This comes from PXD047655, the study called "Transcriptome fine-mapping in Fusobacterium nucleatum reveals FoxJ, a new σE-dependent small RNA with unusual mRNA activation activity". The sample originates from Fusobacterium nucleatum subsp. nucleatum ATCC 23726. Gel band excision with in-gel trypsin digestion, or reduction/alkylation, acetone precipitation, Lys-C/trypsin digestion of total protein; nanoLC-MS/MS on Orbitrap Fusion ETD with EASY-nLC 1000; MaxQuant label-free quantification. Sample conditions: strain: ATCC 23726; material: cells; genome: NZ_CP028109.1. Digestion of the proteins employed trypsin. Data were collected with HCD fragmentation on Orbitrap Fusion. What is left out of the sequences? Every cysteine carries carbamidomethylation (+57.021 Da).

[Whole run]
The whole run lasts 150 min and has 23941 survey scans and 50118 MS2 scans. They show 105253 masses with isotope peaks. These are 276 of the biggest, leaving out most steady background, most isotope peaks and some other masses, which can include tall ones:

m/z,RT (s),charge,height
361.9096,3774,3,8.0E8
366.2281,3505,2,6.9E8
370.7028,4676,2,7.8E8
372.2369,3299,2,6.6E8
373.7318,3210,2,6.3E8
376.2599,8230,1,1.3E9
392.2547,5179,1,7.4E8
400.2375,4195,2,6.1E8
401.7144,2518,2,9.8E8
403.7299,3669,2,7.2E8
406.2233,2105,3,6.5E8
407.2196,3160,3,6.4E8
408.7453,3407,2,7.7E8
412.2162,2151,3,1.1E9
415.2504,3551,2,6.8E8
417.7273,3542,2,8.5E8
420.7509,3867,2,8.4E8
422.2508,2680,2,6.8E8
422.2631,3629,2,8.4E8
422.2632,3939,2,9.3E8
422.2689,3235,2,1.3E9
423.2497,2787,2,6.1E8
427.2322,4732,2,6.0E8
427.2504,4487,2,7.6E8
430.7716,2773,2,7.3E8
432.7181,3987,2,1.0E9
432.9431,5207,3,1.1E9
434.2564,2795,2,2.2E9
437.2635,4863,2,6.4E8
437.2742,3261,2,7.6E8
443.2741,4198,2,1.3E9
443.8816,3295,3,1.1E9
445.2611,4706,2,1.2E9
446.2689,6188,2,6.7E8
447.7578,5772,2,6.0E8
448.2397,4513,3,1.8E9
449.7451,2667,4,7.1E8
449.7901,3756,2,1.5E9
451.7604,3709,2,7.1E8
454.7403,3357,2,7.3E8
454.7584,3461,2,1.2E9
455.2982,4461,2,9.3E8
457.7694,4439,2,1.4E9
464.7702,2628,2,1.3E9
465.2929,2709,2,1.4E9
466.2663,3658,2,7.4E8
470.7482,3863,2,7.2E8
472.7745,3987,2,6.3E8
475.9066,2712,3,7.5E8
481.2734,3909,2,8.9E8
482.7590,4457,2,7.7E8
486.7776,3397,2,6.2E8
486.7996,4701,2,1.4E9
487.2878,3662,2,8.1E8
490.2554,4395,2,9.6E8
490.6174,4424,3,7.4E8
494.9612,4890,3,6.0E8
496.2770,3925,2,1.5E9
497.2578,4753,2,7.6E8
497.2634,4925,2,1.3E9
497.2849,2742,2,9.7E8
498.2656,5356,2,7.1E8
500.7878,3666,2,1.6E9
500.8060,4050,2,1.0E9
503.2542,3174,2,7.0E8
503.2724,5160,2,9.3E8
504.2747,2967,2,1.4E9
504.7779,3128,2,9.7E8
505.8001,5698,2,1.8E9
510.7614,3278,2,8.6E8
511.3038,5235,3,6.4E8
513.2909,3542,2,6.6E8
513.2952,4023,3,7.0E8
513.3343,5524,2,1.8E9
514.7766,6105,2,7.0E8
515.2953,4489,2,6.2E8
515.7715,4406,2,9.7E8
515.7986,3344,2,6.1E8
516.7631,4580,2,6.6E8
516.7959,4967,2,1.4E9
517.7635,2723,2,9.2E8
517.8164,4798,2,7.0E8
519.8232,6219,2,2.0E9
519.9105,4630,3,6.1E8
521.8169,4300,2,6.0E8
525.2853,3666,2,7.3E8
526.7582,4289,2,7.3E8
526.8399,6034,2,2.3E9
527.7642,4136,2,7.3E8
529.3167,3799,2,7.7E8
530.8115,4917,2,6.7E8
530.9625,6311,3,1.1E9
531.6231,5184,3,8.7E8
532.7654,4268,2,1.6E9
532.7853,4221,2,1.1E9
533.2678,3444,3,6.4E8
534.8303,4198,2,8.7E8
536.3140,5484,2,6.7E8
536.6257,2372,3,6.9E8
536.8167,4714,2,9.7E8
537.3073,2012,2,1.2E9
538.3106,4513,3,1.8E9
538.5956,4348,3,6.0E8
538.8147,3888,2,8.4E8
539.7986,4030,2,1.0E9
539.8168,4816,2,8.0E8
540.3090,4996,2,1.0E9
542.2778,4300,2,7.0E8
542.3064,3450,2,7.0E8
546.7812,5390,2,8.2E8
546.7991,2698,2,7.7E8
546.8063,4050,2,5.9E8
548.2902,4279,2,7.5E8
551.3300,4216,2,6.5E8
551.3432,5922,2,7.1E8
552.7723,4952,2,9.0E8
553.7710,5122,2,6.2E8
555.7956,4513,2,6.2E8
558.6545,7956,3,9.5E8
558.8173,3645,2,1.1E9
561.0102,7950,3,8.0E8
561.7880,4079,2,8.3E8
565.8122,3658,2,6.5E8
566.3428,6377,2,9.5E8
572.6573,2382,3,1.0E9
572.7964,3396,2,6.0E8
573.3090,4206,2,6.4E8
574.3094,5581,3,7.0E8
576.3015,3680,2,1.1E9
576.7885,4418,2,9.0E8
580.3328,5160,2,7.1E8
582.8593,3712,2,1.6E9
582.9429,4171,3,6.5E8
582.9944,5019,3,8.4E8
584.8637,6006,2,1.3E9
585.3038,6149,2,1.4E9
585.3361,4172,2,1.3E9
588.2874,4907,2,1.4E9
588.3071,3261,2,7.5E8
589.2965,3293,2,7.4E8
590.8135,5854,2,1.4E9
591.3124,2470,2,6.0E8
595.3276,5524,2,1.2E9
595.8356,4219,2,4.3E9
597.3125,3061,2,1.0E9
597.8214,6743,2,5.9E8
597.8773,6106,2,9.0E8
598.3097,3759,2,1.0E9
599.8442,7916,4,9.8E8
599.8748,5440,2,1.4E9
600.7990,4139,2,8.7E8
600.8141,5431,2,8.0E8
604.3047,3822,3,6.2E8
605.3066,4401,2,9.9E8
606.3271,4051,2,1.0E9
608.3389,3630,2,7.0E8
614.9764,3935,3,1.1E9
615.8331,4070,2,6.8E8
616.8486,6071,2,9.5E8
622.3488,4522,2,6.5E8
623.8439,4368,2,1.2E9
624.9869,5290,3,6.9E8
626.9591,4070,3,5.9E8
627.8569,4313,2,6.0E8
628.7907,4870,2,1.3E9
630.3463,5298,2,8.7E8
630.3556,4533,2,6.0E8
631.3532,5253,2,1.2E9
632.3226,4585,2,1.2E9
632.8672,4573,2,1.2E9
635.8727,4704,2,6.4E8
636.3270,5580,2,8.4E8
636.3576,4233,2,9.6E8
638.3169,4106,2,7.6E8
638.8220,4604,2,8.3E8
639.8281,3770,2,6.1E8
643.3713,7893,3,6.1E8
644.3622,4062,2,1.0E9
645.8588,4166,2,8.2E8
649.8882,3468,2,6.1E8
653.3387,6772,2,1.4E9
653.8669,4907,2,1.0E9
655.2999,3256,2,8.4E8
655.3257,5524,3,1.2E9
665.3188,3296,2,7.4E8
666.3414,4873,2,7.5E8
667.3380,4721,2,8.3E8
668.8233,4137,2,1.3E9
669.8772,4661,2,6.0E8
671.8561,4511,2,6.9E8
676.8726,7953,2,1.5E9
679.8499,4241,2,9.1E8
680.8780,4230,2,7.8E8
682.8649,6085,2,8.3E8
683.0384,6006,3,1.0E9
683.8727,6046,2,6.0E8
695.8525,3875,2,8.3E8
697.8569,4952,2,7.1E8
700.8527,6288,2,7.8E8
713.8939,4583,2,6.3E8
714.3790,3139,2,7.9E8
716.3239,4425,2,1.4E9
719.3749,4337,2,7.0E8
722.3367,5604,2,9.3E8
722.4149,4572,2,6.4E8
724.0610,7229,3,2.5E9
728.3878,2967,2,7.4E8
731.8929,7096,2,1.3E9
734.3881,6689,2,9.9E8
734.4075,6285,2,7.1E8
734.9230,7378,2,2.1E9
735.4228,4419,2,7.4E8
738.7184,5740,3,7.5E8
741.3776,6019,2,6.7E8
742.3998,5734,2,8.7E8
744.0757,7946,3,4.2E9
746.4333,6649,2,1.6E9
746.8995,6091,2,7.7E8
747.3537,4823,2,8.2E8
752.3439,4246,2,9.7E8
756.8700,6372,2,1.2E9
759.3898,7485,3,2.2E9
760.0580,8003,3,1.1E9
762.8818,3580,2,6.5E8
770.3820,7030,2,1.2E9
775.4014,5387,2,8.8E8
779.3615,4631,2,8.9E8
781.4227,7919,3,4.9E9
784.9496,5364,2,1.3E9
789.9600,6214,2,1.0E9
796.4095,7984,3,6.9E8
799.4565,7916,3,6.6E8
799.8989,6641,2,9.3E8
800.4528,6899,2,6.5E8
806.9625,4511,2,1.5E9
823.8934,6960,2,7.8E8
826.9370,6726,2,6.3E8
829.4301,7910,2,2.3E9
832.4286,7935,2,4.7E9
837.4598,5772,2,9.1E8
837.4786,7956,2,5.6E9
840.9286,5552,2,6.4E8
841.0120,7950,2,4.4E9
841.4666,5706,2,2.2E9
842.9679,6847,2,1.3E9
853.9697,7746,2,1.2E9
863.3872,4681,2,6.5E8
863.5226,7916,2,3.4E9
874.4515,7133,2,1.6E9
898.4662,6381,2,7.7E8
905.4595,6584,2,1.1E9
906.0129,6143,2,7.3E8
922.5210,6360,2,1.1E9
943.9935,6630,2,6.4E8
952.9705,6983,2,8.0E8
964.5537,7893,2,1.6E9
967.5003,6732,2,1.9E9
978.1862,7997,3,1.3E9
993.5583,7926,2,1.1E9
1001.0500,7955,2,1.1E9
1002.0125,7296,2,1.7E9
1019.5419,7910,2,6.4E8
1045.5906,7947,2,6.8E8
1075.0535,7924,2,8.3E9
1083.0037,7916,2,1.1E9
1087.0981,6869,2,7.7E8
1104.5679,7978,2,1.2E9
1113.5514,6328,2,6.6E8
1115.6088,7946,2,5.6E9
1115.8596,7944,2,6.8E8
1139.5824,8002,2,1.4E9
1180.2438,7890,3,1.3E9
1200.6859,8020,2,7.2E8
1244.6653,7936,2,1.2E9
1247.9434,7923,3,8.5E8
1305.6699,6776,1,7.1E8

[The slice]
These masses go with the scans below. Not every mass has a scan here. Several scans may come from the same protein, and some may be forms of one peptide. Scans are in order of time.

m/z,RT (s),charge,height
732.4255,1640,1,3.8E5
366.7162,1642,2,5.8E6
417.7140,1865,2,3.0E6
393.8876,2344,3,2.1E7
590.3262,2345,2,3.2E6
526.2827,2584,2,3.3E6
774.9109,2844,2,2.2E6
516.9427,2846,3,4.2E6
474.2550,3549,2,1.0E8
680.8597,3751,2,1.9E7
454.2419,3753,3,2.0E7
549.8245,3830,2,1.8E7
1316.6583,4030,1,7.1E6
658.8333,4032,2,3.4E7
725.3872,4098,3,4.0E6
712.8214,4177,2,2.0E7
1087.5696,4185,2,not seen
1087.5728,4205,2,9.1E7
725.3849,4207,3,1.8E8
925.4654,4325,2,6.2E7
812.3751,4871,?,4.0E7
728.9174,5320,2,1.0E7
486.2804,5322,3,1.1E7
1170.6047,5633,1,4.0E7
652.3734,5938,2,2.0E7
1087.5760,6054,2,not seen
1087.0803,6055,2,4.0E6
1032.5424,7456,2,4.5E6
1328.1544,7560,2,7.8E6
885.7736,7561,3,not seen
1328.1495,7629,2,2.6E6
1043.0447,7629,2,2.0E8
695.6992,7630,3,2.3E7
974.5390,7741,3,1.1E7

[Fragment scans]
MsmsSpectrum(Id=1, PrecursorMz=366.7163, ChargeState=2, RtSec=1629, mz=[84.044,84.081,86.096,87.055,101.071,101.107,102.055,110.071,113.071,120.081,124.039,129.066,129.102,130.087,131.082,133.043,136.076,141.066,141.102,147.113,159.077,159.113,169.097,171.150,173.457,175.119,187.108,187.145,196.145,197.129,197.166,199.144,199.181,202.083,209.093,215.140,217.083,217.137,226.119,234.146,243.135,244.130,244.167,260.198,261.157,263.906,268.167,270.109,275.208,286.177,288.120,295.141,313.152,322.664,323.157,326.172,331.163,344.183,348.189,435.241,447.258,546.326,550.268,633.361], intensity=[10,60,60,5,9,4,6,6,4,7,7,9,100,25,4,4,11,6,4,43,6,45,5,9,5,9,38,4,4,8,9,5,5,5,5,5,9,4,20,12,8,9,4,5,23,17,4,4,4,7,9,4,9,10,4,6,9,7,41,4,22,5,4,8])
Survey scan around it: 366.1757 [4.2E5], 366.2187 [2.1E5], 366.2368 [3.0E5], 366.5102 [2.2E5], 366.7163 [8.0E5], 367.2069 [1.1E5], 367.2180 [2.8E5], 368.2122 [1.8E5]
Best hit: VSVVSNK
Estimated confidence: firm
Source protein: Lipoprotein (HMPREF0397_1916, D5RFD1)
Fragment assignments: immonium K-NH3 at 84.081, immonium N at 87.055, immonium K at 101.107, y1-H2O at 129.102, y1-NH3 at 130.087, y1 at 147.113, a2 at 159.113, b2-H2O at 169.097, b2 at 187.108, y2-NH3 at 244.130, y2 at 261.157, b3-H2O at 268.167, b3 at 286.177, y3-NH3 at 331.163, y3 at 348.189, y4 at 447.258, y5 at 546.326, y6 at 633.361

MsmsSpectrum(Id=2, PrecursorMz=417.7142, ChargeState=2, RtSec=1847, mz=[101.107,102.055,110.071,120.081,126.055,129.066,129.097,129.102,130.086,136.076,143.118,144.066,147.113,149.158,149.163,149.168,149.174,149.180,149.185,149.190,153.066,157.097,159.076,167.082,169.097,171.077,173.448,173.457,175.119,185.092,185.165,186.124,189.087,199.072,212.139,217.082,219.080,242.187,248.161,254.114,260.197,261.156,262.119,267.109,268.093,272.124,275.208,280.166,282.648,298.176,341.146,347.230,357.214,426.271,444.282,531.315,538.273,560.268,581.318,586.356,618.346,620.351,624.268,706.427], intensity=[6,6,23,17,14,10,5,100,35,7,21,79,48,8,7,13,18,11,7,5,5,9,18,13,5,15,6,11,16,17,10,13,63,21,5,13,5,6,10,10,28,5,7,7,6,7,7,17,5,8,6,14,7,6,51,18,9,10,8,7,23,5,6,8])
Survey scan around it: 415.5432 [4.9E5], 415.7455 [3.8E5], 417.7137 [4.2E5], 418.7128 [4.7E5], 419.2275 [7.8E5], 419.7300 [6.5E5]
Best hit: DTSSPSLK
Estimated confidence: firm
Source protein: Lipoprotein (HMPREF0397_1916, D5RFD1)
Fragment assignments: immonium K at 101.107, y1-H2O at 129.102, y1-NH3 at 130.086, y1 at 147.113, a2 at 189.087, b2-H2O at 199.072, b2 at 217.082, y2-H2O at 242.187, SSP-H2O internal at 254.114, y2 at 260.197, SSP internal at 272.124, PSL-H2O internal at 280.166, PSL internal at 298.176, y3 at 347.230, y4-H2O at 426.271, y4 at 444.282, y5 at 531.315, y6 at 618.346

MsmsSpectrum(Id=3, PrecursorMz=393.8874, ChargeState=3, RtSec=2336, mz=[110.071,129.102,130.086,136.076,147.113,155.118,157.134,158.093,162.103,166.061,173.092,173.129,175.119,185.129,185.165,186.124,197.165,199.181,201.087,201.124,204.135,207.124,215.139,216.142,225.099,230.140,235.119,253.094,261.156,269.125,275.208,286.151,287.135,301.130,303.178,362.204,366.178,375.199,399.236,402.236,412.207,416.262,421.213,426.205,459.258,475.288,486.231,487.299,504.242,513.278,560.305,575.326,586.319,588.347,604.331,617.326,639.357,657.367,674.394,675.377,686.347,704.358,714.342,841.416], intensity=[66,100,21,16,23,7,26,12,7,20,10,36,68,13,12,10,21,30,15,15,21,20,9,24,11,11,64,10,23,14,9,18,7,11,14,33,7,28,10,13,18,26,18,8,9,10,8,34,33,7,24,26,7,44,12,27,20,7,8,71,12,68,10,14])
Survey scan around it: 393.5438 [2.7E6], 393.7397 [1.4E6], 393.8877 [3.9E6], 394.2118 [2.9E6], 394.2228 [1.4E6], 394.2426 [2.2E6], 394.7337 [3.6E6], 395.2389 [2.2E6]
Best hit: KIPHSLEAER
Estimated confidence: firm
Source protein: Replicative DNA helicase (dnaB, D5RCV0)
Fragment assignments: immonium H at 110.071, y1-NH3 at 158.093, y1 at 175.119, b4-NH3^2+ at 230.140, y2-H2O at 286.151, y2-NH3 at 287.135, y3 at 375.199, y7-H2O^2+ at 412.207, y7^2+ at 421.213, y4-H2O at 486.231, y4 at 504.242, y5 at 617.326, y6-H2O at 686.347, y6 at 704.358, y7 at 841.416
Likely also present: LSTALQR [z=2] - b2 at 201.124, y2 at 303.178, y3 at 416.262, y4 at 487.299, y5 at 588.347, y6 at 675.377

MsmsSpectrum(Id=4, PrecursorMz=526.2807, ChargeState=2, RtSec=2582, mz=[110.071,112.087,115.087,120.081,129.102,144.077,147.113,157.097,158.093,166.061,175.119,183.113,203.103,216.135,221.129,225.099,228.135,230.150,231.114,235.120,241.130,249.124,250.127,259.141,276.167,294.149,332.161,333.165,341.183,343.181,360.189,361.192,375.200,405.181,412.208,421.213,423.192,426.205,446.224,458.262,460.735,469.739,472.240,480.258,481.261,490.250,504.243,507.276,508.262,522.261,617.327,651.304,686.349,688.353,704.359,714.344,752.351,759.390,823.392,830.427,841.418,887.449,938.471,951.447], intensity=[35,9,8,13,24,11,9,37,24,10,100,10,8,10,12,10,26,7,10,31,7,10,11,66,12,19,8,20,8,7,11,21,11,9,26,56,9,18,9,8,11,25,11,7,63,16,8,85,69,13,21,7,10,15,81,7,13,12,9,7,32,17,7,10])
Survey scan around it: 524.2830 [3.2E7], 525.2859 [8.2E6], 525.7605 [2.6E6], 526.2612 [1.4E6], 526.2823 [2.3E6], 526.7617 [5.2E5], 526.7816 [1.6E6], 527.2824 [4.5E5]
Against scan 3, the neutral mass is about 128.09 Da lighter. The peaks in common include scan 3's y1, y3, y4, y5, y6, y7 and y7^2+.
Best hit: IPHSLEAER
Estimated confidence: firm
Source protein: Replicative DNA helicase (dnaB, D5RCV0)
Fragment assignments: immonium H at 110.071, immonium R-NH3 at 112.087, y1-NH3 at 158.093, y1 at 175.119, y3 at 375.200, y7-H2O^2+ at 412.208, y7^2+ at 421.213, y8-H2O^2+ at 460.735, y8^2+ at 469.739, y4 at 504.243, y5 at 617.327, y6-H2O at 686.349, y6 at 704.359, y7 at 841.418, y8 at 938.471
Likely also present: VGAATEVEM[+15.9949]K [z=2] - y1 at 147.113, b2 at 157.097, b3 at 228.135, y2 at 294.149, y3 at 423.192, y4 at 522.261, y5 at 651.304, y6 at 752.351, y7 at 823.392, y9 at 951.447

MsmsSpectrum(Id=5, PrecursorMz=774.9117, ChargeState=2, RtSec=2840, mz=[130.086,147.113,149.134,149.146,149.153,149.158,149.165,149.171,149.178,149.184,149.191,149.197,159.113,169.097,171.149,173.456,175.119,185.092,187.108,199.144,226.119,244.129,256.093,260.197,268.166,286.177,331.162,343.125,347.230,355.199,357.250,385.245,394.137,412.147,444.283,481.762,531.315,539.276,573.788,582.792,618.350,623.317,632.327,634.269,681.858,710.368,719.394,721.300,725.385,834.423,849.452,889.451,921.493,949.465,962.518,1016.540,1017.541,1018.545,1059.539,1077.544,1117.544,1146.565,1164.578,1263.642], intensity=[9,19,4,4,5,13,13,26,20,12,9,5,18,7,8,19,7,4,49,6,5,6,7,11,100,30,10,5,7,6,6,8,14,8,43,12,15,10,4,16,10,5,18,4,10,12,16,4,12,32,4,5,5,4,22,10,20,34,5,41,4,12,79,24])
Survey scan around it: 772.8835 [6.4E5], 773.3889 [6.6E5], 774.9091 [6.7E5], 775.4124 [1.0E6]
Compared with scan 2, the neutral mass is about 714.39 Da heavier. The peaks in common include scan 2's y1, y2, y3, y4, y5 and y6.
Best hit: VSVVSN[+0.9840]KDTSSPSLK
Estimated confidence: firm
Source protein: Lipoprotein (HMPREF0397_1916, D5RFD1)
Fragment assignments: y1-NH3 at 130.086, y1 at 147.113, a2 at 159.113, b2-H2O at 169.097, VV-CO internal at 171.149, SP internal at 185.092, b2 at 187.108, VV internal at 199.144, N[+0.9840]K internal at 244.129, y2 at 260.197, b3-H2O at 268.166, b3 at 286.177, SN[+0.9840]K internal at 331.162, y3 at 347.230, a4 at 357.250, b4 at 385.245, y4 at 444.283, y9^2+ at 481.762, y5 at 531.315, y10^2+ at 539.276, y11-H2O^2+ at 573.788, y11^2+ at 582.792, y6 at 618.350, y12-H2O^2+ at 623.317, y12^2+ at 632.327, y13^2+ at 681.858, y7 at 719.394, y8 at 834.423, y9 at 962.518, y10-H2O at 1059.539, y10 at 1077.544, y11-H2O at 1146.565, y11 at 1164.578, y12 at 1263.642

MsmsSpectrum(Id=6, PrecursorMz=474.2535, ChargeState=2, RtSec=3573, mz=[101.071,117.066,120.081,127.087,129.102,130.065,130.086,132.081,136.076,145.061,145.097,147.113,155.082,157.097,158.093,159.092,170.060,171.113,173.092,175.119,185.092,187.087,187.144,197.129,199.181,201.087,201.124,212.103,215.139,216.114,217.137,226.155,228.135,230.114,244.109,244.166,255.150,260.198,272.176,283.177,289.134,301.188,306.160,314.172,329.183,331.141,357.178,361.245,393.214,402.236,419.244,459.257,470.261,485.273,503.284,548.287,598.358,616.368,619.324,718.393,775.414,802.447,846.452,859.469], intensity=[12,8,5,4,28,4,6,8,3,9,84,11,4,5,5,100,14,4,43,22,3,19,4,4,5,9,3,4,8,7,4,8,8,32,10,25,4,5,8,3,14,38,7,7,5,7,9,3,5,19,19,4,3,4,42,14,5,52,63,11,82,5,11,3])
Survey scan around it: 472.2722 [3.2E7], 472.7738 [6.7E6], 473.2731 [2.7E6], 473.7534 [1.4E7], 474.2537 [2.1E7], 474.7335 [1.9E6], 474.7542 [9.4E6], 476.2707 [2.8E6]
Best hit: TAGVAEIMR
Estimated confidence: firm
Source protein: Replicative DNA helicase (dnaB, D5RCV0)
Fragment assignments: GV-CO internal at 129.102, a2 at 145.097, b2-H2O at 155.082, GV internal at 157.097, y1-NH3 at 158.093, VA internal at 171.113, b2 at 173.092, y1 at 175.119, AE internal at 201.087, b3-H2O at 212.103, AGV internal at 228.135, b3 at 230.114, y2-NH3 at 289.134, y2 at 306.160, AEI internal at 314.172, b4 at 329.183, GVAE internal at 357.178, y3 at 419.244, y4 at 548.287, y5 at 619.324, y6 at 718.393, y7 at 775.414, y8 at 846.452
Likely also present: SGWITTGPK [z=2] - b2 at 145.061, y1 at 147.113, y2 at 244.166, y3 at 301.188, b3 at 331.141, y4 at 402.236, y5 at 503.284, y6 at 616.368, y7 at 802.447, y8 at 859.469

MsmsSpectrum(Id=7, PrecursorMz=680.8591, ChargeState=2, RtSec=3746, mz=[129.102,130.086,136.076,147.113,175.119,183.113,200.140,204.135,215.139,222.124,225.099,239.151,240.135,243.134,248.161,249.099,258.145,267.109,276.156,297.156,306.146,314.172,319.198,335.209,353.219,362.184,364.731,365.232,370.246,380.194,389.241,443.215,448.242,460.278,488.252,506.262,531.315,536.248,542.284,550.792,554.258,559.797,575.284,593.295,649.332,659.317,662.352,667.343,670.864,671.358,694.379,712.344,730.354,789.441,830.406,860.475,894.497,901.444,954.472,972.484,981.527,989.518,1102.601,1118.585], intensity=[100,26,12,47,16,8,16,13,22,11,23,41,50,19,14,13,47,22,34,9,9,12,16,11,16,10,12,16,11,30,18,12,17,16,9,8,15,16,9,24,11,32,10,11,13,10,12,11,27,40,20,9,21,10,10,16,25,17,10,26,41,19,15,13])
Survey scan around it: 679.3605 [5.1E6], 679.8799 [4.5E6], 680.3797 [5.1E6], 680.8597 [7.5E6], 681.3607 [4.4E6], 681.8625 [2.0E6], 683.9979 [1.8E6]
Best hit: IEHSSIYAAIEK
Estimated confidence: firm
Source protein: Replicative DNA helicase (dnaB, D5RCV0)
Fragment assignments: y1-H2O at 129.102, y1-NH3 at 130.086, immonium Y at 136.076, y1 at 147.113, a2 at 215.139, HS internal at 225.099, b2 at 243.134, EH-H2O internal at 249.099, y2-H2O at 258.145, EH internal at 267.109, y2 at 276.156, YAA internal at 306.146, AIE internal at 314.172, b3-H2O at 362.184, b3 at 380.194, y3 at 389.241, y4 at 460.278, y5 at 531.315, b5-H2O at 536.248, y10-H2O^2+ at 550.792, b5 at 554.258, y10^2+ at 559.797, b6-H2O at 649.332, b6 at 667.343, y6 at 694.379, b7 at 830.406, y8 at 894.497, b8 at 901.444, b9-H2O at 954.472, b9 at 972.484, y9 at 981.527, y10 at 1118.585
Likely also present: QKIEAELVEATK [z=2] - y2 at 248.161, y3 at 319.198, b3 at 370.246, y4 at 448.242, y7 at 789.441, y8 at 860.475, y9 at 989.518, y10 at 1102.601

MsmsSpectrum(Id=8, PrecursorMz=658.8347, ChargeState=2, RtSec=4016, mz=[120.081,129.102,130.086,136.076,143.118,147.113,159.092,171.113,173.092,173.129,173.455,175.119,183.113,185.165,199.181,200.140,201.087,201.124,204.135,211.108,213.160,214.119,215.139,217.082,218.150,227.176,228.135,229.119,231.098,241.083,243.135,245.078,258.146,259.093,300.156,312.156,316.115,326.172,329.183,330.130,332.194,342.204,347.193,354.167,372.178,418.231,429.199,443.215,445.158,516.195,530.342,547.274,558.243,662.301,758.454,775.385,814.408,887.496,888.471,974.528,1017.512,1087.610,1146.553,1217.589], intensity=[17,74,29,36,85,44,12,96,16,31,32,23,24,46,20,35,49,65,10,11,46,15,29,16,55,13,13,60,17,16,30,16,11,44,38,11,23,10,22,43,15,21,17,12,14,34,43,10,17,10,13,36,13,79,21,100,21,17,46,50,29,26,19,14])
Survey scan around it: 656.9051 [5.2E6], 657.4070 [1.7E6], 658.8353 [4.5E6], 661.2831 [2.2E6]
Best hit: VAEEIIDEAEAK
Estimated confidence: firm
Source protein: Replicative DNA helicase (dnaB, D5RCV0)
Fragment assignments: y1-H2O at 129.102, y1-NH3 at 130.086, a2 at 143.118, y1 at 147.113, b2 at 171.113, AE-CO internal at 173.092, II-CO internal at 199.181, y2-H2O at 200.140, AE internal at 201.087, y2-NH3 at 201.124, EI-CO internal at 215.139, DE-CO internal at 217.082, y2 at 218.150, II internal at 227.176, ID internal at 229.119, EE-CO internal at 231.098, EE-H2O internal at 241.083, EI internal at 243.135, DE internal at 245.078, EE internal at 259.093, b3 at 300.156, DEA internal at 316.115, y3-H2O at 329.183, AEE internal at 330.130, IID internal at 342.204, y3 at 347.193, EEI-H2O internal at 354.167, EEI internal at 372.178, y4 at 418.231, b4 at 429.199, AEEI internal at 443.215, DEAE internal at 445.158, y5 at 547.274, y6 at 662.301, y7 at 775.385, y8 at 888.471, y9 at 1017.512, y10 at 1146.553, y11 at 1217.589

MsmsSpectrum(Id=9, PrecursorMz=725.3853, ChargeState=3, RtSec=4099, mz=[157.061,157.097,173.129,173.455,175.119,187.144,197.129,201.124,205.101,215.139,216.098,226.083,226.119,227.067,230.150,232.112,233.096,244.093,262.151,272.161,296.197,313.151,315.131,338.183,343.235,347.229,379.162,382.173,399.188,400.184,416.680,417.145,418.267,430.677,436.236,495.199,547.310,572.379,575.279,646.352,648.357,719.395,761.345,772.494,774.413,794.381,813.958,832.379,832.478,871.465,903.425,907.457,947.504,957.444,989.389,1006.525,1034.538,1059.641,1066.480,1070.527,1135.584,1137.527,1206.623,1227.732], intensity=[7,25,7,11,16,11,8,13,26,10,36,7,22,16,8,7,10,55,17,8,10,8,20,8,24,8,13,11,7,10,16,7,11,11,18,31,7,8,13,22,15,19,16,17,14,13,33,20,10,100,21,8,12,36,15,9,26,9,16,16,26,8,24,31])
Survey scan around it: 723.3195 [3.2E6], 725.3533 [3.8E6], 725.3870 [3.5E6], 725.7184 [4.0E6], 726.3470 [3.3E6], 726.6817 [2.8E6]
Best hit: TMDSIPGASSPASSITVTKPVK
Estimated confidence: good
Source protein: Lipoprotein (HMPREF0397_1916, D5RFD1)
Fragment assignments: a2 at 205.101, b2 at 233.096, y3 at 343.235, b4-H2O at 417.145, y5 at 572.379, y7 at 772.494, y17^2+ at 813.958, b19-H2O^2+ at 907.457, y10 at 1059.641, y12 at 1227.732
Likely also present: DQATSDLATEASLK [z=2] - b2 at 244.093, b3 at 315.131, y3 at 347.229, y4 at 418.267, y5 at 547.310, y6 at 648.357, y7 at 719.395, y8 at 832.478, y9 at 947.504, y10 at 1034.538, y11 at 1135.584, y12 at 1206.623

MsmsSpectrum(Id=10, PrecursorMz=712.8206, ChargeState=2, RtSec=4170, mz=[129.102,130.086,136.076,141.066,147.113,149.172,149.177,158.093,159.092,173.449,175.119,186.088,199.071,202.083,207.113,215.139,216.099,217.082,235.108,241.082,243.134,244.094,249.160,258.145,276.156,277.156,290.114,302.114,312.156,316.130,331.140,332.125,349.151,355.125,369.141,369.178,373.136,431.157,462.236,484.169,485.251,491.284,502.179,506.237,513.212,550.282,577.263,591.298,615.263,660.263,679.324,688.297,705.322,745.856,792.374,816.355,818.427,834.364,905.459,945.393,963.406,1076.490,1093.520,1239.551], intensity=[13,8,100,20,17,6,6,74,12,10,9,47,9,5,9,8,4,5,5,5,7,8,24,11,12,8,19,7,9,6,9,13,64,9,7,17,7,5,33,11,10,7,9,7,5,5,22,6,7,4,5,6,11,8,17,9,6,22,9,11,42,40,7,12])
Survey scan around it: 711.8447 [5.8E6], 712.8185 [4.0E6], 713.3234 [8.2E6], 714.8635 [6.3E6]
Best hit: NAYLEEQDWEK
Estimated confidence: firm
Source protein: Replicative DNA helicase (dnaB, D5RCV0)
Fragment assignments: y1-H2O at 129.102, y1-NH3 at 130.086, immonium Y at 136.076, y1 at 147.113, a2 at 158.093, immonium W at 159.092, b2 at 186.088, AY-CO internal at 207.113, LE-CO internal at 215.139, QD-CO internal at 216.099, AY internal at 235.108, LE internal at 243.134, QD internal at 244.094, YL-CO internal at 249.160, y2-H2O at 258.145, y2 at 276.156, YL internal at 277.156, DW internal at 302.114, WE internal at 316.130, b3-H2O at 331.140, b3-NH3 at 332.125, b3 at 349.151, EQD-H2O internal at 355.125, EQD internal at 373.136, DWE internal at 431.157, b4 at 462.236, EEQD internal at 502.179, y4 at 577.263, y5-NH3 at 688.297, y5 at 705.322, y6-H2O at 816.355, y6 at 834.364, b8-H2O at 945.393, b8 at 963.406, y8 at 1076.490, y9 at 1239.551
Likely also present: ESLGMLGEDSGTVK [z=2] - b2 at 217.082, y5 at 491.284, y8 at 792.374, y9 at 905.459, y11 at 1093.520

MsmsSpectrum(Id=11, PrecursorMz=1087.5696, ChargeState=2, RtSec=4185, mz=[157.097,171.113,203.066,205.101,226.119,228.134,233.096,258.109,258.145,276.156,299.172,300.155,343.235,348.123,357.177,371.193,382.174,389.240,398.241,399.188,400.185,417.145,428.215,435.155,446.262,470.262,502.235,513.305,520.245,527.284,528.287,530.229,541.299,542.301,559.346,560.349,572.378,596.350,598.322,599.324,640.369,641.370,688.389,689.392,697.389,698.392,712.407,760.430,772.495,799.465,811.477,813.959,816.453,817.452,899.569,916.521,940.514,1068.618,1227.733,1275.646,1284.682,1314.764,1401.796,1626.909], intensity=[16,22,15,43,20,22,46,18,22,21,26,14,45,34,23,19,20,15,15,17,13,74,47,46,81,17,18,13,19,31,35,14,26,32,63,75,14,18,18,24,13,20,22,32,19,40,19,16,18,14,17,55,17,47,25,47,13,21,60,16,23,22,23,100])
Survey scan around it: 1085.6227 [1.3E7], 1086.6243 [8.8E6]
Same neutral mass as scan 9, at another charge. The peaks in common include scan 9's b2, y3, y5, y7, y12 and y17^2+.
Best hit: TMDSIPGASSPASSITVTKPVK
Estimated confidence: good
Source protein: Lipoprotein (HMPREF0397_1916, D5RFD1)
Fragment assignments: a2 at 205.101, PGA internal at 226.119, b2 at 233.096, y3 at 343.235, b3 at 348.123, PGASS internal at 400.185, b4-H2O at 417.145, b4 at 435.155, b5-H2O at 530.229, y5 at 572.378, y7 at 772.495, y17^2+ at 813.959, y12 at 1227.733, y13 at 1314.764, y14 at 1401.796, y17 at 1626.909

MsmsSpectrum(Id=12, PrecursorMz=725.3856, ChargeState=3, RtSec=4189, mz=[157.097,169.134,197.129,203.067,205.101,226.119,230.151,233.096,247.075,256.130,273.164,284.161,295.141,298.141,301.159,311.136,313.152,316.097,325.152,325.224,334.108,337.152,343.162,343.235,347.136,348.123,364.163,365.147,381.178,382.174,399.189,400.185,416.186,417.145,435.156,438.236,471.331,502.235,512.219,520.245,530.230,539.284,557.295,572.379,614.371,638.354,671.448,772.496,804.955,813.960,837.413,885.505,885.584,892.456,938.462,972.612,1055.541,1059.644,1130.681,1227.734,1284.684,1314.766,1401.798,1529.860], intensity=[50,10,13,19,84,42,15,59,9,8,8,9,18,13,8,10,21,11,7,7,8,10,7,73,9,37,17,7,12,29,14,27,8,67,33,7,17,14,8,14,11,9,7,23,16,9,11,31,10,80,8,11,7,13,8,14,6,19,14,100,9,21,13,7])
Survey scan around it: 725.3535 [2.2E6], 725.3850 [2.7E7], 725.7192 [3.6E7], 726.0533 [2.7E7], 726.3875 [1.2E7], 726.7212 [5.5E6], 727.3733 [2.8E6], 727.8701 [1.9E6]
The same precursor as scan 9, but 2 min later. The peaks in common include that scan's b2, y3, y5, y7, y10, y12 and y17^2+.
Best hit: TMDSIPGASSPASSITVTKPVK
Estimated confidence: firm
Source protein: Lipoprotein (HMPREF0397_1916, D5RFD1)
Fragment assignments: PV-CO internal at 169.134, PV internal at 197.129, DS internal at 203.067, a2 at 205.101, PGA internal at 226.119, TK internal at 230.151, b2 at 233.096, MD internal at 247.075, SPA internal at 256.130, PGAS internal at 313.152, MDS-H2O internal at 316.097, y3-H2O at 325.224, MDS internal at 334.108, ASSP internal at 343.162, y3 at 343.235, b3 at 348.123, PGASS internal at 400.185, b4-H2O at 417.145, b4 at 435.156, y4 at 471.331, b5-H2O at 530.230, PASSIT internal at 557.295, y5 at 572.379, y12^2+ at 614.371, y6 at 671.448, y7 at 772.496, y17-H2O^2+ at 804.955, y17^2+ at 813.960, y8 at 885.584, y9 at 972.612, y10 at 1059.644, y11 at 1130.681, y12 at 1227.734, y13 at 1314.766, y14 at 1401.798, y16 at 1529.860

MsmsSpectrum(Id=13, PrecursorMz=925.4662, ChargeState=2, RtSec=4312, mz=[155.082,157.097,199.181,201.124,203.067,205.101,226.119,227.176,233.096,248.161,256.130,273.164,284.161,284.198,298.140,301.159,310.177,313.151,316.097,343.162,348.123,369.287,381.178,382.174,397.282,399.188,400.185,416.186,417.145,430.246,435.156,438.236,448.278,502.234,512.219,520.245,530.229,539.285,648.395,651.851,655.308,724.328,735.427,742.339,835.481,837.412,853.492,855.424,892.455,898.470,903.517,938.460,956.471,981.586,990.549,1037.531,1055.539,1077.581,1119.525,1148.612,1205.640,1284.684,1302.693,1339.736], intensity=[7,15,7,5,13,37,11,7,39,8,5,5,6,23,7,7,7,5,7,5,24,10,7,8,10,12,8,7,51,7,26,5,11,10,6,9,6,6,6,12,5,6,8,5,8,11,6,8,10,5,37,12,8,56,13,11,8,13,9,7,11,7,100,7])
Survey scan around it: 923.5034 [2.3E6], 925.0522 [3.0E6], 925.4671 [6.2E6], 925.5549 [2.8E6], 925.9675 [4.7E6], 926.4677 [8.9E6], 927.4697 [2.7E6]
Against scan 11, this peptide measures about 324.21 Da lighter. Shared peaks include that scan's b2, b3 and b4. Moved by the same mass: that scan's y7 to 448.278 (y4 here), y12 to 903.517 (y9 here), y13 to 990.549 (y10 here), y14 to 1077.581 (y11 here), y17 to 1302.693 (y14 here).
Best hit: TMDSIPGASSPASSITVTK
Estimated confidence: firm
Source protein: Lipoprotein (HMPREF0397_1916, D5RFD1)
Fragment assignments: PG internal at 155.082, SI internal at 201.124, DS internal at 203.067, a2 at 205.101, PGA internal at 226.119, b2 at 233.096, y2 at 248.161, SPA internal at 256.130, PGAS internal at 313.151, ASSP internal at 343.162, b3 at 348.123, PGASS internal at 400.185, b4-H2O at 417.145, b4 at 435.156, y4 at 448.278, b5-H2O at 530.229, y6 at 648.395, y14^2+ at 651.851, y7 at 735.427, y9 at 903.517, y10 at 990.549, y11 at 1077.581, y12 at 1148.612, y13 at 1205.640, y14-H2O at 1284.684, y14 at 1302.693

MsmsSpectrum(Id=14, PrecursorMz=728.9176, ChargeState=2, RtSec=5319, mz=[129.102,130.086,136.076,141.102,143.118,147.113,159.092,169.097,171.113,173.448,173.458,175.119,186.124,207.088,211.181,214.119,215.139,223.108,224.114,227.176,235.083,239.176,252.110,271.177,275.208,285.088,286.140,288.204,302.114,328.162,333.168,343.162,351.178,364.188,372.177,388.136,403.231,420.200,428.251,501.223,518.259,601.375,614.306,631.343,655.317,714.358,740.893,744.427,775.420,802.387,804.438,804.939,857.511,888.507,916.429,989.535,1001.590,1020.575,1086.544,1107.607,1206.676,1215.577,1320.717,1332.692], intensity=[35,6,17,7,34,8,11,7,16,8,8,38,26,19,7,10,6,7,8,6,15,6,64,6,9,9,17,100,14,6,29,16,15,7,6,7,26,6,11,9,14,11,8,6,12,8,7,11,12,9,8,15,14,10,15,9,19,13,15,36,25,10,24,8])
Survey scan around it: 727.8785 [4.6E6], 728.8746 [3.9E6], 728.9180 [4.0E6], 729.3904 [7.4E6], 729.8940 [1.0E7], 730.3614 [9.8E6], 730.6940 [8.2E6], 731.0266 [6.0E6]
Best hit: GIDGILIEEEIKK
Estimated confidence: good
Source protein: Replicative DNA helicase (dnaB, D5RCV0)
Fragment assignments: y1-H2O at 129.102, y1-NH3 at 130.086, a2 at 143.118, y1 at 147.113, b2 at 171.113, y2 at 275.208, b3 at 286.140, b4 at 343.162, y6 at 775.420, y7 at 888.507, y8 at 1001.590
Likely also present: HNVSYILIDDIR [z=2] - y1 at 175.119, b2 at 252.110, y2 at 288.204, b3 at 351.178, y3 at 403.231, y4 at 518.259, y5 at 631.343, b6 at 714.358, y6 at 744.427, y7 at 857.511, y8 at 1020.575, y9 at 1107.607, y10 at 1206.676, y11 at 1320.717

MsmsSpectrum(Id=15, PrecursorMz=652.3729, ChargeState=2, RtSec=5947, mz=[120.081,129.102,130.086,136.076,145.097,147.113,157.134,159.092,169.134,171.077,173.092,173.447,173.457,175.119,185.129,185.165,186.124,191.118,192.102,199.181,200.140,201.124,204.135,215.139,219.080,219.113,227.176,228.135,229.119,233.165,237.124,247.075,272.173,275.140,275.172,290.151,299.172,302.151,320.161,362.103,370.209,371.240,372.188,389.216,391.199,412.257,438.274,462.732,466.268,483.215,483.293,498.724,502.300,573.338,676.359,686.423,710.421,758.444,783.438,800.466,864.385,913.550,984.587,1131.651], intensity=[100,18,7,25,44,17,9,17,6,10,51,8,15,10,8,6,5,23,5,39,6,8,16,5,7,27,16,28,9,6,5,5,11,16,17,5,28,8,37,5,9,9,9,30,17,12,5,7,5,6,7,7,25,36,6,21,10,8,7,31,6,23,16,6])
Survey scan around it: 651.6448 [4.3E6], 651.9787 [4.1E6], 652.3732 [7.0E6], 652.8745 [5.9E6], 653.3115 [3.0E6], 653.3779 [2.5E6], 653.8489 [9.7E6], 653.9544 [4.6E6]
Best hit: TAFALNLALNAGK
Estimated confidence: firm
Source protein: Replicative DNA helicase (dnaB, D5RCV0)
Fragment assignments: immonium F at 120.081, y1-H2O at 129.102, y1-NH3 at 130.086, a2 at 145.097, y1 at 147.113, AL-CO internal at 157.134, b2 at 173.092, AL internal at 185.129, y2-H2O at 186.124, AF-CO internal at 191.118, LN-CO internal at 200.140, y2 at 204.135, AF internal at 219.113, LN internal at 228.135, y3 at 275.172, AFA internal at 290.151, ALN internal at 299.172, b3-H2O at 302.151, b3 at 320.161, ALNA internal at 370.209, y4-NH3 at 372.188, y4 at 389.216, b4 at 391.199, ALNL internal at 412.257, y5 at 502.300, y6 at 573.338, y7 at 686.423, y8-NH3 at 783.438, y8 at 800.466, y9 at 913.550, y10 at 984.587, y11 at 1131.651

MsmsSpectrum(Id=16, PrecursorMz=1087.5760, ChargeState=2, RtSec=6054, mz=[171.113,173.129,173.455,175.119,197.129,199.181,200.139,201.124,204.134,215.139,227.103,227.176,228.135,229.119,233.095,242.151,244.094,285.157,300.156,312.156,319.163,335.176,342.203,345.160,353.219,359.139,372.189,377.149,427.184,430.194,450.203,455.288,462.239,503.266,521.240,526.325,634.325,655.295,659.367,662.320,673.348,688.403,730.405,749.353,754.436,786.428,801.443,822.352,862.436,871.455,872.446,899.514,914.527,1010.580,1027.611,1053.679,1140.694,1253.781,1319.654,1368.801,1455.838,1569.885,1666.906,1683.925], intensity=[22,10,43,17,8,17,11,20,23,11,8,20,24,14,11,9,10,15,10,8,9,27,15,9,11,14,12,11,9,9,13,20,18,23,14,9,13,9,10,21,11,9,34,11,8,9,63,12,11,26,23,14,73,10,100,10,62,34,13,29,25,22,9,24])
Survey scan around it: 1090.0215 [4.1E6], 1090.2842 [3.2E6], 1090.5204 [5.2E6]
Best hit: MTSGLNNSDLIILAARPAMGK isolated at M+1
Estimated confidence: firm
Source protein: Replicative DNA helicase (dnaB, D5RCV0)
Fragment assignments: GL internal at 171.113, LI-CO internal at 199.181, LN-CO internal at 200.139, DL-CO internal at 201.124, y2 at 204.134, LI internal at 227.176, LN internal at 228.135, DL internal at 229.119, b2 at 233.095, GLN internal at 285.157, y3 at 335.176, DLI internal at 342.203, b4-H2O at 359.139, SGLN internal at 372.189, b4 at 377.149, NSDL internal at 430.194, DLII internal at 455.288, y5 at 503.266, y6 at 659.367, y7 at 730.405, y8 at 801.443, y9 at 914.527, y10-NH3 at 1010.580, y10 at 1027.611, y11 at 1140.694, y12 at 1253.781, y13 at 1368.801, y14 at 1455.838, y15 at 1569.885, y16-NH3 at 1666.906, y16 at 1683.925

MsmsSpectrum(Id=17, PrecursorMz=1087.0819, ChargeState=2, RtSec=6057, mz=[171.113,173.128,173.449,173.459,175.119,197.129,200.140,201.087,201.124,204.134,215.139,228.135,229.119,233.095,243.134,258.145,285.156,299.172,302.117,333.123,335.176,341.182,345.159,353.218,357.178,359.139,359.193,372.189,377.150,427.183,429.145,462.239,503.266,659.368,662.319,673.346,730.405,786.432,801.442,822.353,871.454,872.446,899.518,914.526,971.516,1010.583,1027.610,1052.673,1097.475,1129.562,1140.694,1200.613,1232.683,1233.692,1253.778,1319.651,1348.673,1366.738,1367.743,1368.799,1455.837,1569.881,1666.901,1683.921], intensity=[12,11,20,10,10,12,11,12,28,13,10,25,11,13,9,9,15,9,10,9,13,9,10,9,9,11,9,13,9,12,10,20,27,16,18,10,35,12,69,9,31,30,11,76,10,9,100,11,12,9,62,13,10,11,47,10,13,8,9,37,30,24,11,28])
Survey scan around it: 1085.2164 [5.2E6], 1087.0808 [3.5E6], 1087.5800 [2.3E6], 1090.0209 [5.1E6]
Best hit: MTSGLNNSDLIILAARPAMGK
Estimated confidence: firm
Source protein: Replicative DNA helicase (dnaB, D5RCV0)
Fragment assignments: GL internal at 171.113, LN-CO internal at 200.140, DL-CO internal at 201.124, y2 at 204.134, LN internal at 228.135, DL internal at 229.119, b2 at 233.095, SGL internal at 258.145, GLN internal at 285.156, b3-H2O at 302.117, y3 at 335.176, b4-H2O at 359.139, TSGL internal at 359.193, SGLN internal at 372.189, b4 at 377.150, y5 at 503.266, y6 at 659.368, y7 at 730.405, y8 at 801.442, y9 at 914.526, y10-NH3 at 1010.583, y10 at 1027.610, y11 at 1140.694, y12 at 1253.778, y13 at 1368.799, y14 at 1455.837, y15 at 1569.881, y16-NH3 at 1666.901, y16 at 1683.921

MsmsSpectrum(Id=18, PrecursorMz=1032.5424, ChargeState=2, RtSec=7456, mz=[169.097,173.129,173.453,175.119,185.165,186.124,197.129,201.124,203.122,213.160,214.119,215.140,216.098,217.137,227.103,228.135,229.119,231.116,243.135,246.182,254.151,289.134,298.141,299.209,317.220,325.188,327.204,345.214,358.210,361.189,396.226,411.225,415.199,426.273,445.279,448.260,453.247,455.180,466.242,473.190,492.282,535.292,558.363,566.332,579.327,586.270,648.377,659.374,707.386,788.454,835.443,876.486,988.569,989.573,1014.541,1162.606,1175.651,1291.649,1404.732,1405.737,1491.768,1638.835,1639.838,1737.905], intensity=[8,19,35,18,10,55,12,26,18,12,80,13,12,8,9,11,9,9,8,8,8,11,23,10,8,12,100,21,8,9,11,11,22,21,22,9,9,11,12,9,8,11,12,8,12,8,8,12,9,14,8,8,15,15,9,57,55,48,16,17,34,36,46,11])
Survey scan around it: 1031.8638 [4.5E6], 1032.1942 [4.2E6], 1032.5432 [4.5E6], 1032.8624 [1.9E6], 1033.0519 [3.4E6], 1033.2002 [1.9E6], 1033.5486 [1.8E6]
Best hit: NVLVFSLEMPVQQLYQR
Estimated confidence: good
Source protein: Replicative DNA helicase (dnaB, D5RCV0)
Fragment assignments: SL-CO internal at 173.129, y1 at 175.119, VL-CO internal at 185.165, a2 at 186.124, PV internal at 197.129, SL internal at 201.124, VL internal at 213.160, b2 at 214.119, LE-CO internal at 215.140, VQ internal at 228.135, LE internal at 243.135, a3 at 299.209, PVQ internal at 325.188, b3 at 327.204, b4 at 426.273, PVQQ internal at 453.247, y3 at 466.242, PVQQL internal at 566.332, y4 at 579.327, y5 at 707.386, y6 at 835.443, y8-NH3 at 1014.541, y9 at 1162.606, y10 at 1291.649, y11 at 1404.732, y11 isotope at 1405.737, y12 at 1491.768, y13 at 1638.835, y13 isotope at 1639.838, y14 at 1737.905

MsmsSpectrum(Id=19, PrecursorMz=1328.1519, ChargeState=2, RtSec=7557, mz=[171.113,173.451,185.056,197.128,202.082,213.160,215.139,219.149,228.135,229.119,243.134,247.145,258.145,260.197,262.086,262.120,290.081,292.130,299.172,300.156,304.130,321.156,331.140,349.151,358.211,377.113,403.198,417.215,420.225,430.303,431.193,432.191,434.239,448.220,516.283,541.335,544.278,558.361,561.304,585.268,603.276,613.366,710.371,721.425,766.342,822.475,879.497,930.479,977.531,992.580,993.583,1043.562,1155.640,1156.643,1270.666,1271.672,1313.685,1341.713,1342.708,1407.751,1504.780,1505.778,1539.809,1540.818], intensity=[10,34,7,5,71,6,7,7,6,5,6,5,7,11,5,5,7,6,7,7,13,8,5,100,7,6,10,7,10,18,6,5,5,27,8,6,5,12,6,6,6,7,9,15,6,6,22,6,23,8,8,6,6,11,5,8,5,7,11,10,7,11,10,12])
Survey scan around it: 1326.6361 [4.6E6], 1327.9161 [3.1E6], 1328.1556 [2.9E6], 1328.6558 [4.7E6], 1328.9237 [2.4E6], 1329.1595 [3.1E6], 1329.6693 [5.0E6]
Best hit: SNFVITCESLYADYLGTYQGIIK
Estimated confidence: firm
Source protein: Lipoprotein (HMPREF0397_1916, D5RFD1)
Fragment assignments: LG internal at 171.113, b2-NH3 at 185.056, IT-H2O internal at 197.128, b2 at 202.082, VI internal at 213.160, IT internal at 215.139, FV-CO internal at 219.149, FV internal at 247.145, y2 at 260.197, TC internal at 262.086, NF internal at 262.120, CE internal at 290.081, YQ internal at 292.130, QGI internal at 299.172, a3 at 321.156, b3-H2O at 331.140, b3 at 349.151, CES internal at 377.113, a4 at 420.225, y4 at 430.303, b4-NH3 at 431.193, b4 at 448.220, y5-NH3 at 541.335, b5-NH3 at 544.278, y5 at 558.361, b5 at 561.304, y6 at 721.425, y7 at 822.475, y8 at 879.497, y9 at 992.580, y9 isotope at 993.583, y10 at 1155.640, y11 at 1270.666, y12 at 1341.713, y12 isotope at 1342.708, y13 at 1504.780, y13 isotope at 1505.778

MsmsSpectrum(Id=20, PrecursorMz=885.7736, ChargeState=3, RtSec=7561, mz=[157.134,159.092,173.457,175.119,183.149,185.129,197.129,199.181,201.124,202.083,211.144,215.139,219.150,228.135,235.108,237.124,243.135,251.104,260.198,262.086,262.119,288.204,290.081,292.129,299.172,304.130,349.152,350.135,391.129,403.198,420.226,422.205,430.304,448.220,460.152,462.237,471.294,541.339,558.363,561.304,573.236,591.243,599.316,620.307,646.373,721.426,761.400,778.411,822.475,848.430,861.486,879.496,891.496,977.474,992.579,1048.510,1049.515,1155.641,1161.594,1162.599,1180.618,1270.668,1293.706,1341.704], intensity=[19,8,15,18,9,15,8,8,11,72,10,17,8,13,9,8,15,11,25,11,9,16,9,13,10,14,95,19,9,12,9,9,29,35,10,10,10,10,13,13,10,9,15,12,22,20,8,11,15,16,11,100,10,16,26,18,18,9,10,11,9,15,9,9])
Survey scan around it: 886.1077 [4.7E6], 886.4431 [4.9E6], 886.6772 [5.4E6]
The same neutral mass as scan 19, in a different charge state and at about the same time. Shared peaks include that scan's y5, y6, y7, y8, y9, y10, y11 and y12.
Best hit: SNFVITCESLYADYLGTYQGIIK
Estimated confidence: firm
Source protein: Lipoprotein (HMPREF0397_1916, D5RFD1)
Fragment assignments: IT-H2O internal at 197.129, SL internal at 201.124, b2 at 202.083, IT internal at 215.139, YA internal at 235.108, y2 at 260.198, TC internal at 262.086, NF internal at 262.119, CE internal at 290.081, YQ internal at 292.129, QGI internal at 299.172, b3 at 349.152, YAD internal at 350.135, TCE internal at 391.129, a4 at 420.226, y4 at 430.304, b4 at 448.220, YQGI internal at 462.237, y5-NH3 at 541.339, y5 at 558.363, b5 at 561.304, y6 at 721.426, y7 at 822.475, y8-H2O at 861.486, y8 at 879.496, y9 at 992.579, y10 at 1155.641, y11 at 1270.668, y12 at 1341.704

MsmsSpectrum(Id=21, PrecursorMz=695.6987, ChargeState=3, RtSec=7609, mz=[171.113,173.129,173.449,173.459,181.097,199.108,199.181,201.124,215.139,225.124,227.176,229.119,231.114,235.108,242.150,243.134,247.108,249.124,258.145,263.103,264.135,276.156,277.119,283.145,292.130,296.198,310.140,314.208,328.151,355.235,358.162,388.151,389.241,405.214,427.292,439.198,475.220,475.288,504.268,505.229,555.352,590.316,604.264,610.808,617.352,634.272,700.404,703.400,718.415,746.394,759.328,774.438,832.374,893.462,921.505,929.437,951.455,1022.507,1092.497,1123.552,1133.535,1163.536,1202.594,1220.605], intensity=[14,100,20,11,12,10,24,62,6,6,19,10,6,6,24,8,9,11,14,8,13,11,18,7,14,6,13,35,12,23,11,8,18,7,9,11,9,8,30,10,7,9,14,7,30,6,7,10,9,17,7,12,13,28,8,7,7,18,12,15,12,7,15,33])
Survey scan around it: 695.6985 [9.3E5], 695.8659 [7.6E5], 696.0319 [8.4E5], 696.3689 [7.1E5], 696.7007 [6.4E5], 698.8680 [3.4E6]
Best hit: TVLIQYFPTEFEIDLEK
Estimated confidence: firm
Source protein: Lipoprotein (HMPREF0397_1916, D5RFD1)
Fragment assignments: PT-CO internal at 171.113, a2 at 173.129, PT-H2O internal at 181.097, PT internal at 199.108, LI-CO internal at 199.181, b2 at 201.124, EI-CO internal at 215.139, EI-H2O internal at 225.124, LI internal at 227.176, ID internal at 229.119, IQ internal at 242.150, EI internal at 243.134, EF-CO internal at 249.124, y2-H2O at 258.145, QY-CO internal at 264.135, y2 at 276.156, EF internal at 277.119, QY internal at 292.130, b3-H2O at 296.198, PTE-H2O internal at 310.140, b3 at 314.208, PTE internal at 328.151, LIQ internal at 355.235, EID internal at 358.162, y3 at 389.241, IQY internal at 405.214, b4 at 427.292, QYF internal at 439.198, FPTE internal at 475.220, y4 at 504.268, FEID internal at 505.229, b5 at 555.352, PTEFE internal at 604.264, y10^2+ at 610.808, y5 at 617.352, b6-H2O at 700.404, b6 at 718.415, y6 at 746.394, y7 at 893.462, y8 at 1022.507, y9 at 1123.552, y10-H2O at 1202.594, y10 at 1220.605
Likely also present: YGITREEQDAFALDSQLK [z=3] - y4 at 475.288, y5 at 590.316, y6 at 703.400, y7 at 774.438, y8 at 921.505, b9 at 1092.497, b10 at 1163.536

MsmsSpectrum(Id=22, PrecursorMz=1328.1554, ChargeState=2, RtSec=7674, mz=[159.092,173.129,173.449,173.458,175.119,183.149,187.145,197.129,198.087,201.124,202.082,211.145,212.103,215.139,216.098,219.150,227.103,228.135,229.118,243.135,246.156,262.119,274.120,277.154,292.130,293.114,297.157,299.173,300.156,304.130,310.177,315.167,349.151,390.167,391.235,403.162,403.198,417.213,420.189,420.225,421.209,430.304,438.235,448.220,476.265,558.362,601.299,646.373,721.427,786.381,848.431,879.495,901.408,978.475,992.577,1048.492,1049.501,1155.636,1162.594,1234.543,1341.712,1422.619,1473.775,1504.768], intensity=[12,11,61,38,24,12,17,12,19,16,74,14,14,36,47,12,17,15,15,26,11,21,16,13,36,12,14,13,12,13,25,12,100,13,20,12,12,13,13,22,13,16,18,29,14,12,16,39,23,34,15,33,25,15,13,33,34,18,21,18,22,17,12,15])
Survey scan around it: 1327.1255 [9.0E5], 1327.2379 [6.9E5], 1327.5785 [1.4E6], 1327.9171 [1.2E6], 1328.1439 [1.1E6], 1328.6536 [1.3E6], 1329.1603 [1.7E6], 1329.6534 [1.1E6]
Same neutral mass as scan 20, at another charge, but 2 min later. Recurring here: that scan's b4, y4, y5, y6, y8, y9, y10 and y12.
Best hit: SNFVITCESLYADYLGTYQGIIK
Estimated confidence: firm
Source protein: Lipoprotein (HMPREF0397_1916, D5RFD1)
Fragment assignments: b2 at 202.082, QGI internal at 299.173, b3 at 349.151, a4 at 420.225, y4 at 430.304, b4 at 448.220, y5 at 558.362, y6 at 721.427, y8 at 879.495, y9 at 992.577, y10 at 1155.636, y12 at 1341.712, y13 at 1504.768

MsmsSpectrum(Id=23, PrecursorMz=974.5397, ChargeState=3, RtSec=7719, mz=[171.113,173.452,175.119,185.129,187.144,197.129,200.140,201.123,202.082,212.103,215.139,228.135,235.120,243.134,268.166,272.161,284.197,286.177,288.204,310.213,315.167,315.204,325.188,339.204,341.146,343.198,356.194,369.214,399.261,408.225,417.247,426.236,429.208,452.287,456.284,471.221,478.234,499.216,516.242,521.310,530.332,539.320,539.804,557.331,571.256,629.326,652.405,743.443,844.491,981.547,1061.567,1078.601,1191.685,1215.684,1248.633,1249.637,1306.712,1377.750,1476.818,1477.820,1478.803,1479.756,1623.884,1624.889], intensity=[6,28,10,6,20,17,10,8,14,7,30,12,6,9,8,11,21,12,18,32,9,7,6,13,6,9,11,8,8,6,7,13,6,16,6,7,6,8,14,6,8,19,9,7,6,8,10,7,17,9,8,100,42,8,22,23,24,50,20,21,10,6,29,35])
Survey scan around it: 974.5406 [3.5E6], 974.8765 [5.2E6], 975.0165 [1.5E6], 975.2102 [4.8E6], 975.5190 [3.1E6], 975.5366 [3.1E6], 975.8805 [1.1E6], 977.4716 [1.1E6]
Best hit: LTIATGILSNSNIFVADLPHTNVLEIR
Estimated confidence: firm
Source protein: Replicative DNA helicase (dnaB, D5RCV0)
Fragment assignments: GI internal at 171.113, y1 at 175.119, IA internal at 185.129, a2 at 187.144, b2-H2O at 197.129, NI-CO internal at 200.140, LS internal at 201.123, SN internal at 202.082, b2 at 215.139, NI internal at 228.135, PH internal at 235.120, LE internal at 243.134, TIA-H2O internal at 268.166, TGI internal at 272.161, GIL internal at 284.197, TIA internal at 286.177, y2 at 288.204, b3-H2O at 310.213, LSN internal at 315.167, y5^2+ at 315.204, IATG internal at 343.198, b4 at 399.261, y3 at 417.247, NSNI internal at 429.208, y4 at 530.332, b6-H2O at 539.320, y9^2+ at 539.804, b6 at 557.331, b7-H2O at 652.405, y6 at 743.443, y7 at 844.491, y8 at 981.547, y9-NH3 at 1061.567, y9 at 1078.601, y10 at 1191.685, y11 at 1306.712, y12 at 1377.750, y13 at 1476.818, y13 isotope at 1477.820, y14 at 1623.884, y14 isotope at 1624.889

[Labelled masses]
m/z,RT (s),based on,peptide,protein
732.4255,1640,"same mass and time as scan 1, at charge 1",VSVVSNK,Lipoprotein (D5RFD1)
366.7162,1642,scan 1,VSVVSNK,Lipoprotein (D5RFD1)
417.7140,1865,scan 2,DTSSPSLK,Lipoprotein (D5RFD1)
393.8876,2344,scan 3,KIPHSLEAER,dnaB
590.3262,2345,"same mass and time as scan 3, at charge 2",KIPHSLEAER,dnaB
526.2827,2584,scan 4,IPHSLEAER,dnaB
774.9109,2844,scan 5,VSVVSN[+0.9840]KDTSSPSLK,Lipoprotein (D5RFD1)
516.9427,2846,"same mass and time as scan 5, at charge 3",VSVVSN[+0.9840]KDTSSPSLK,Lipoprotein (D5RFD1)
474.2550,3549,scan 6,TAGVAEIMR,dnaB
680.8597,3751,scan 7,IEHSSIYAAIEK,dnaB
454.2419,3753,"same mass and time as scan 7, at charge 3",IEHSSIYAAIEK,dnaB
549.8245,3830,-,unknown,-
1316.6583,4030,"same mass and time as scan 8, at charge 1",VAEEIIDEAEAK,dnaB
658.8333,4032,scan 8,VAEEIIDEAEAK,dnaB
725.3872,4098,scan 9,TMDSIPGASSPASSITVTKPVK,Lipoprotein (D5RFD1)
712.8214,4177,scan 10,NAYLEEQDWEK,dnaB
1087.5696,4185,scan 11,TMDSIPGASSPASSITVTKPVK,Lipoprotein (D5RFD1)
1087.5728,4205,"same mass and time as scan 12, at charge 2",TMDSIPGASSPASSITVTKPVK,Lipoprotein (D5RFD1)
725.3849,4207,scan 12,TMDSIPGASSPASSITVTKPVK,Lipoprotein (D5RFD1)
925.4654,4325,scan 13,TMDSIPGASSPASSITVTK,Lipoprotein (D5RFD1)
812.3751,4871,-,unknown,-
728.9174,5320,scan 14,GIDGILIEEEIKK,dnaB
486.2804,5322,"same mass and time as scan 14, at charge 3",GIDGILIEEEIKK,dnaB
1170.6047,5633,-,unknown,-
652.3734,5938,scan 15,TAFALNLALNAGK,dnaB
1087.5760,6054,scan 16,MTSGLNNSDLIILAARPAMGK isolated at M+1,dnaB
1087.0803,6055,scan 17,MTSGLNNSDLIILAARPAMGK,dnaB
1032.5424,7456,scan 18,NVLVFSLEMPVQQLYQR,dnaB
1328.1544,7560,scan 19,SNFVITCESLYADYLGTYQGIIK,Lipoprotein (D5RFD1)
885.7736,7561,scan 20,SNFVITCESLYADYLGTYQGIIK,Lipoprotein (D5RFD1)
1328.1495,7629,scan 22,SNFVITCESLYADYLGTYQGIIK,Lipoprotein (D5RFD1)
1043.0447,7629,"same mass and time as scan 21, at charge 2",TVLIQYFPTEFEIDLEK,Lipoprotein (D5RFD1)
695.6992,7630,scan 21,TVLIQYFPTEFEIDLEK,Lipoprotein (D5RFD1)
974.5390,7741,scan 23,LTIATGILSNSNIFVADLPHTNVLEIR,dnaB

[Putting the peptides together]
- Scans 1, 2, 5, 9, 11, 12, 13, 19, 20, 21 and 22: 7 peptides of Lipoprotein (HMPREF0397_1916, D5RFD1). These scans cover residues 35-51, 60-97 and 127-148 of its 148 residues.
- Scans 3, 4, 6, 7, 8, 10, 14, 15, 16, 17, 18 and 23: 11 peptides of Replicative DNA helicase (dnaB, D5RCV0). These scans cover residues 8-17, 45-56, 63-75, 134-145, 163-171, 195-228, 232-248 and 263-300 of its 446 residues.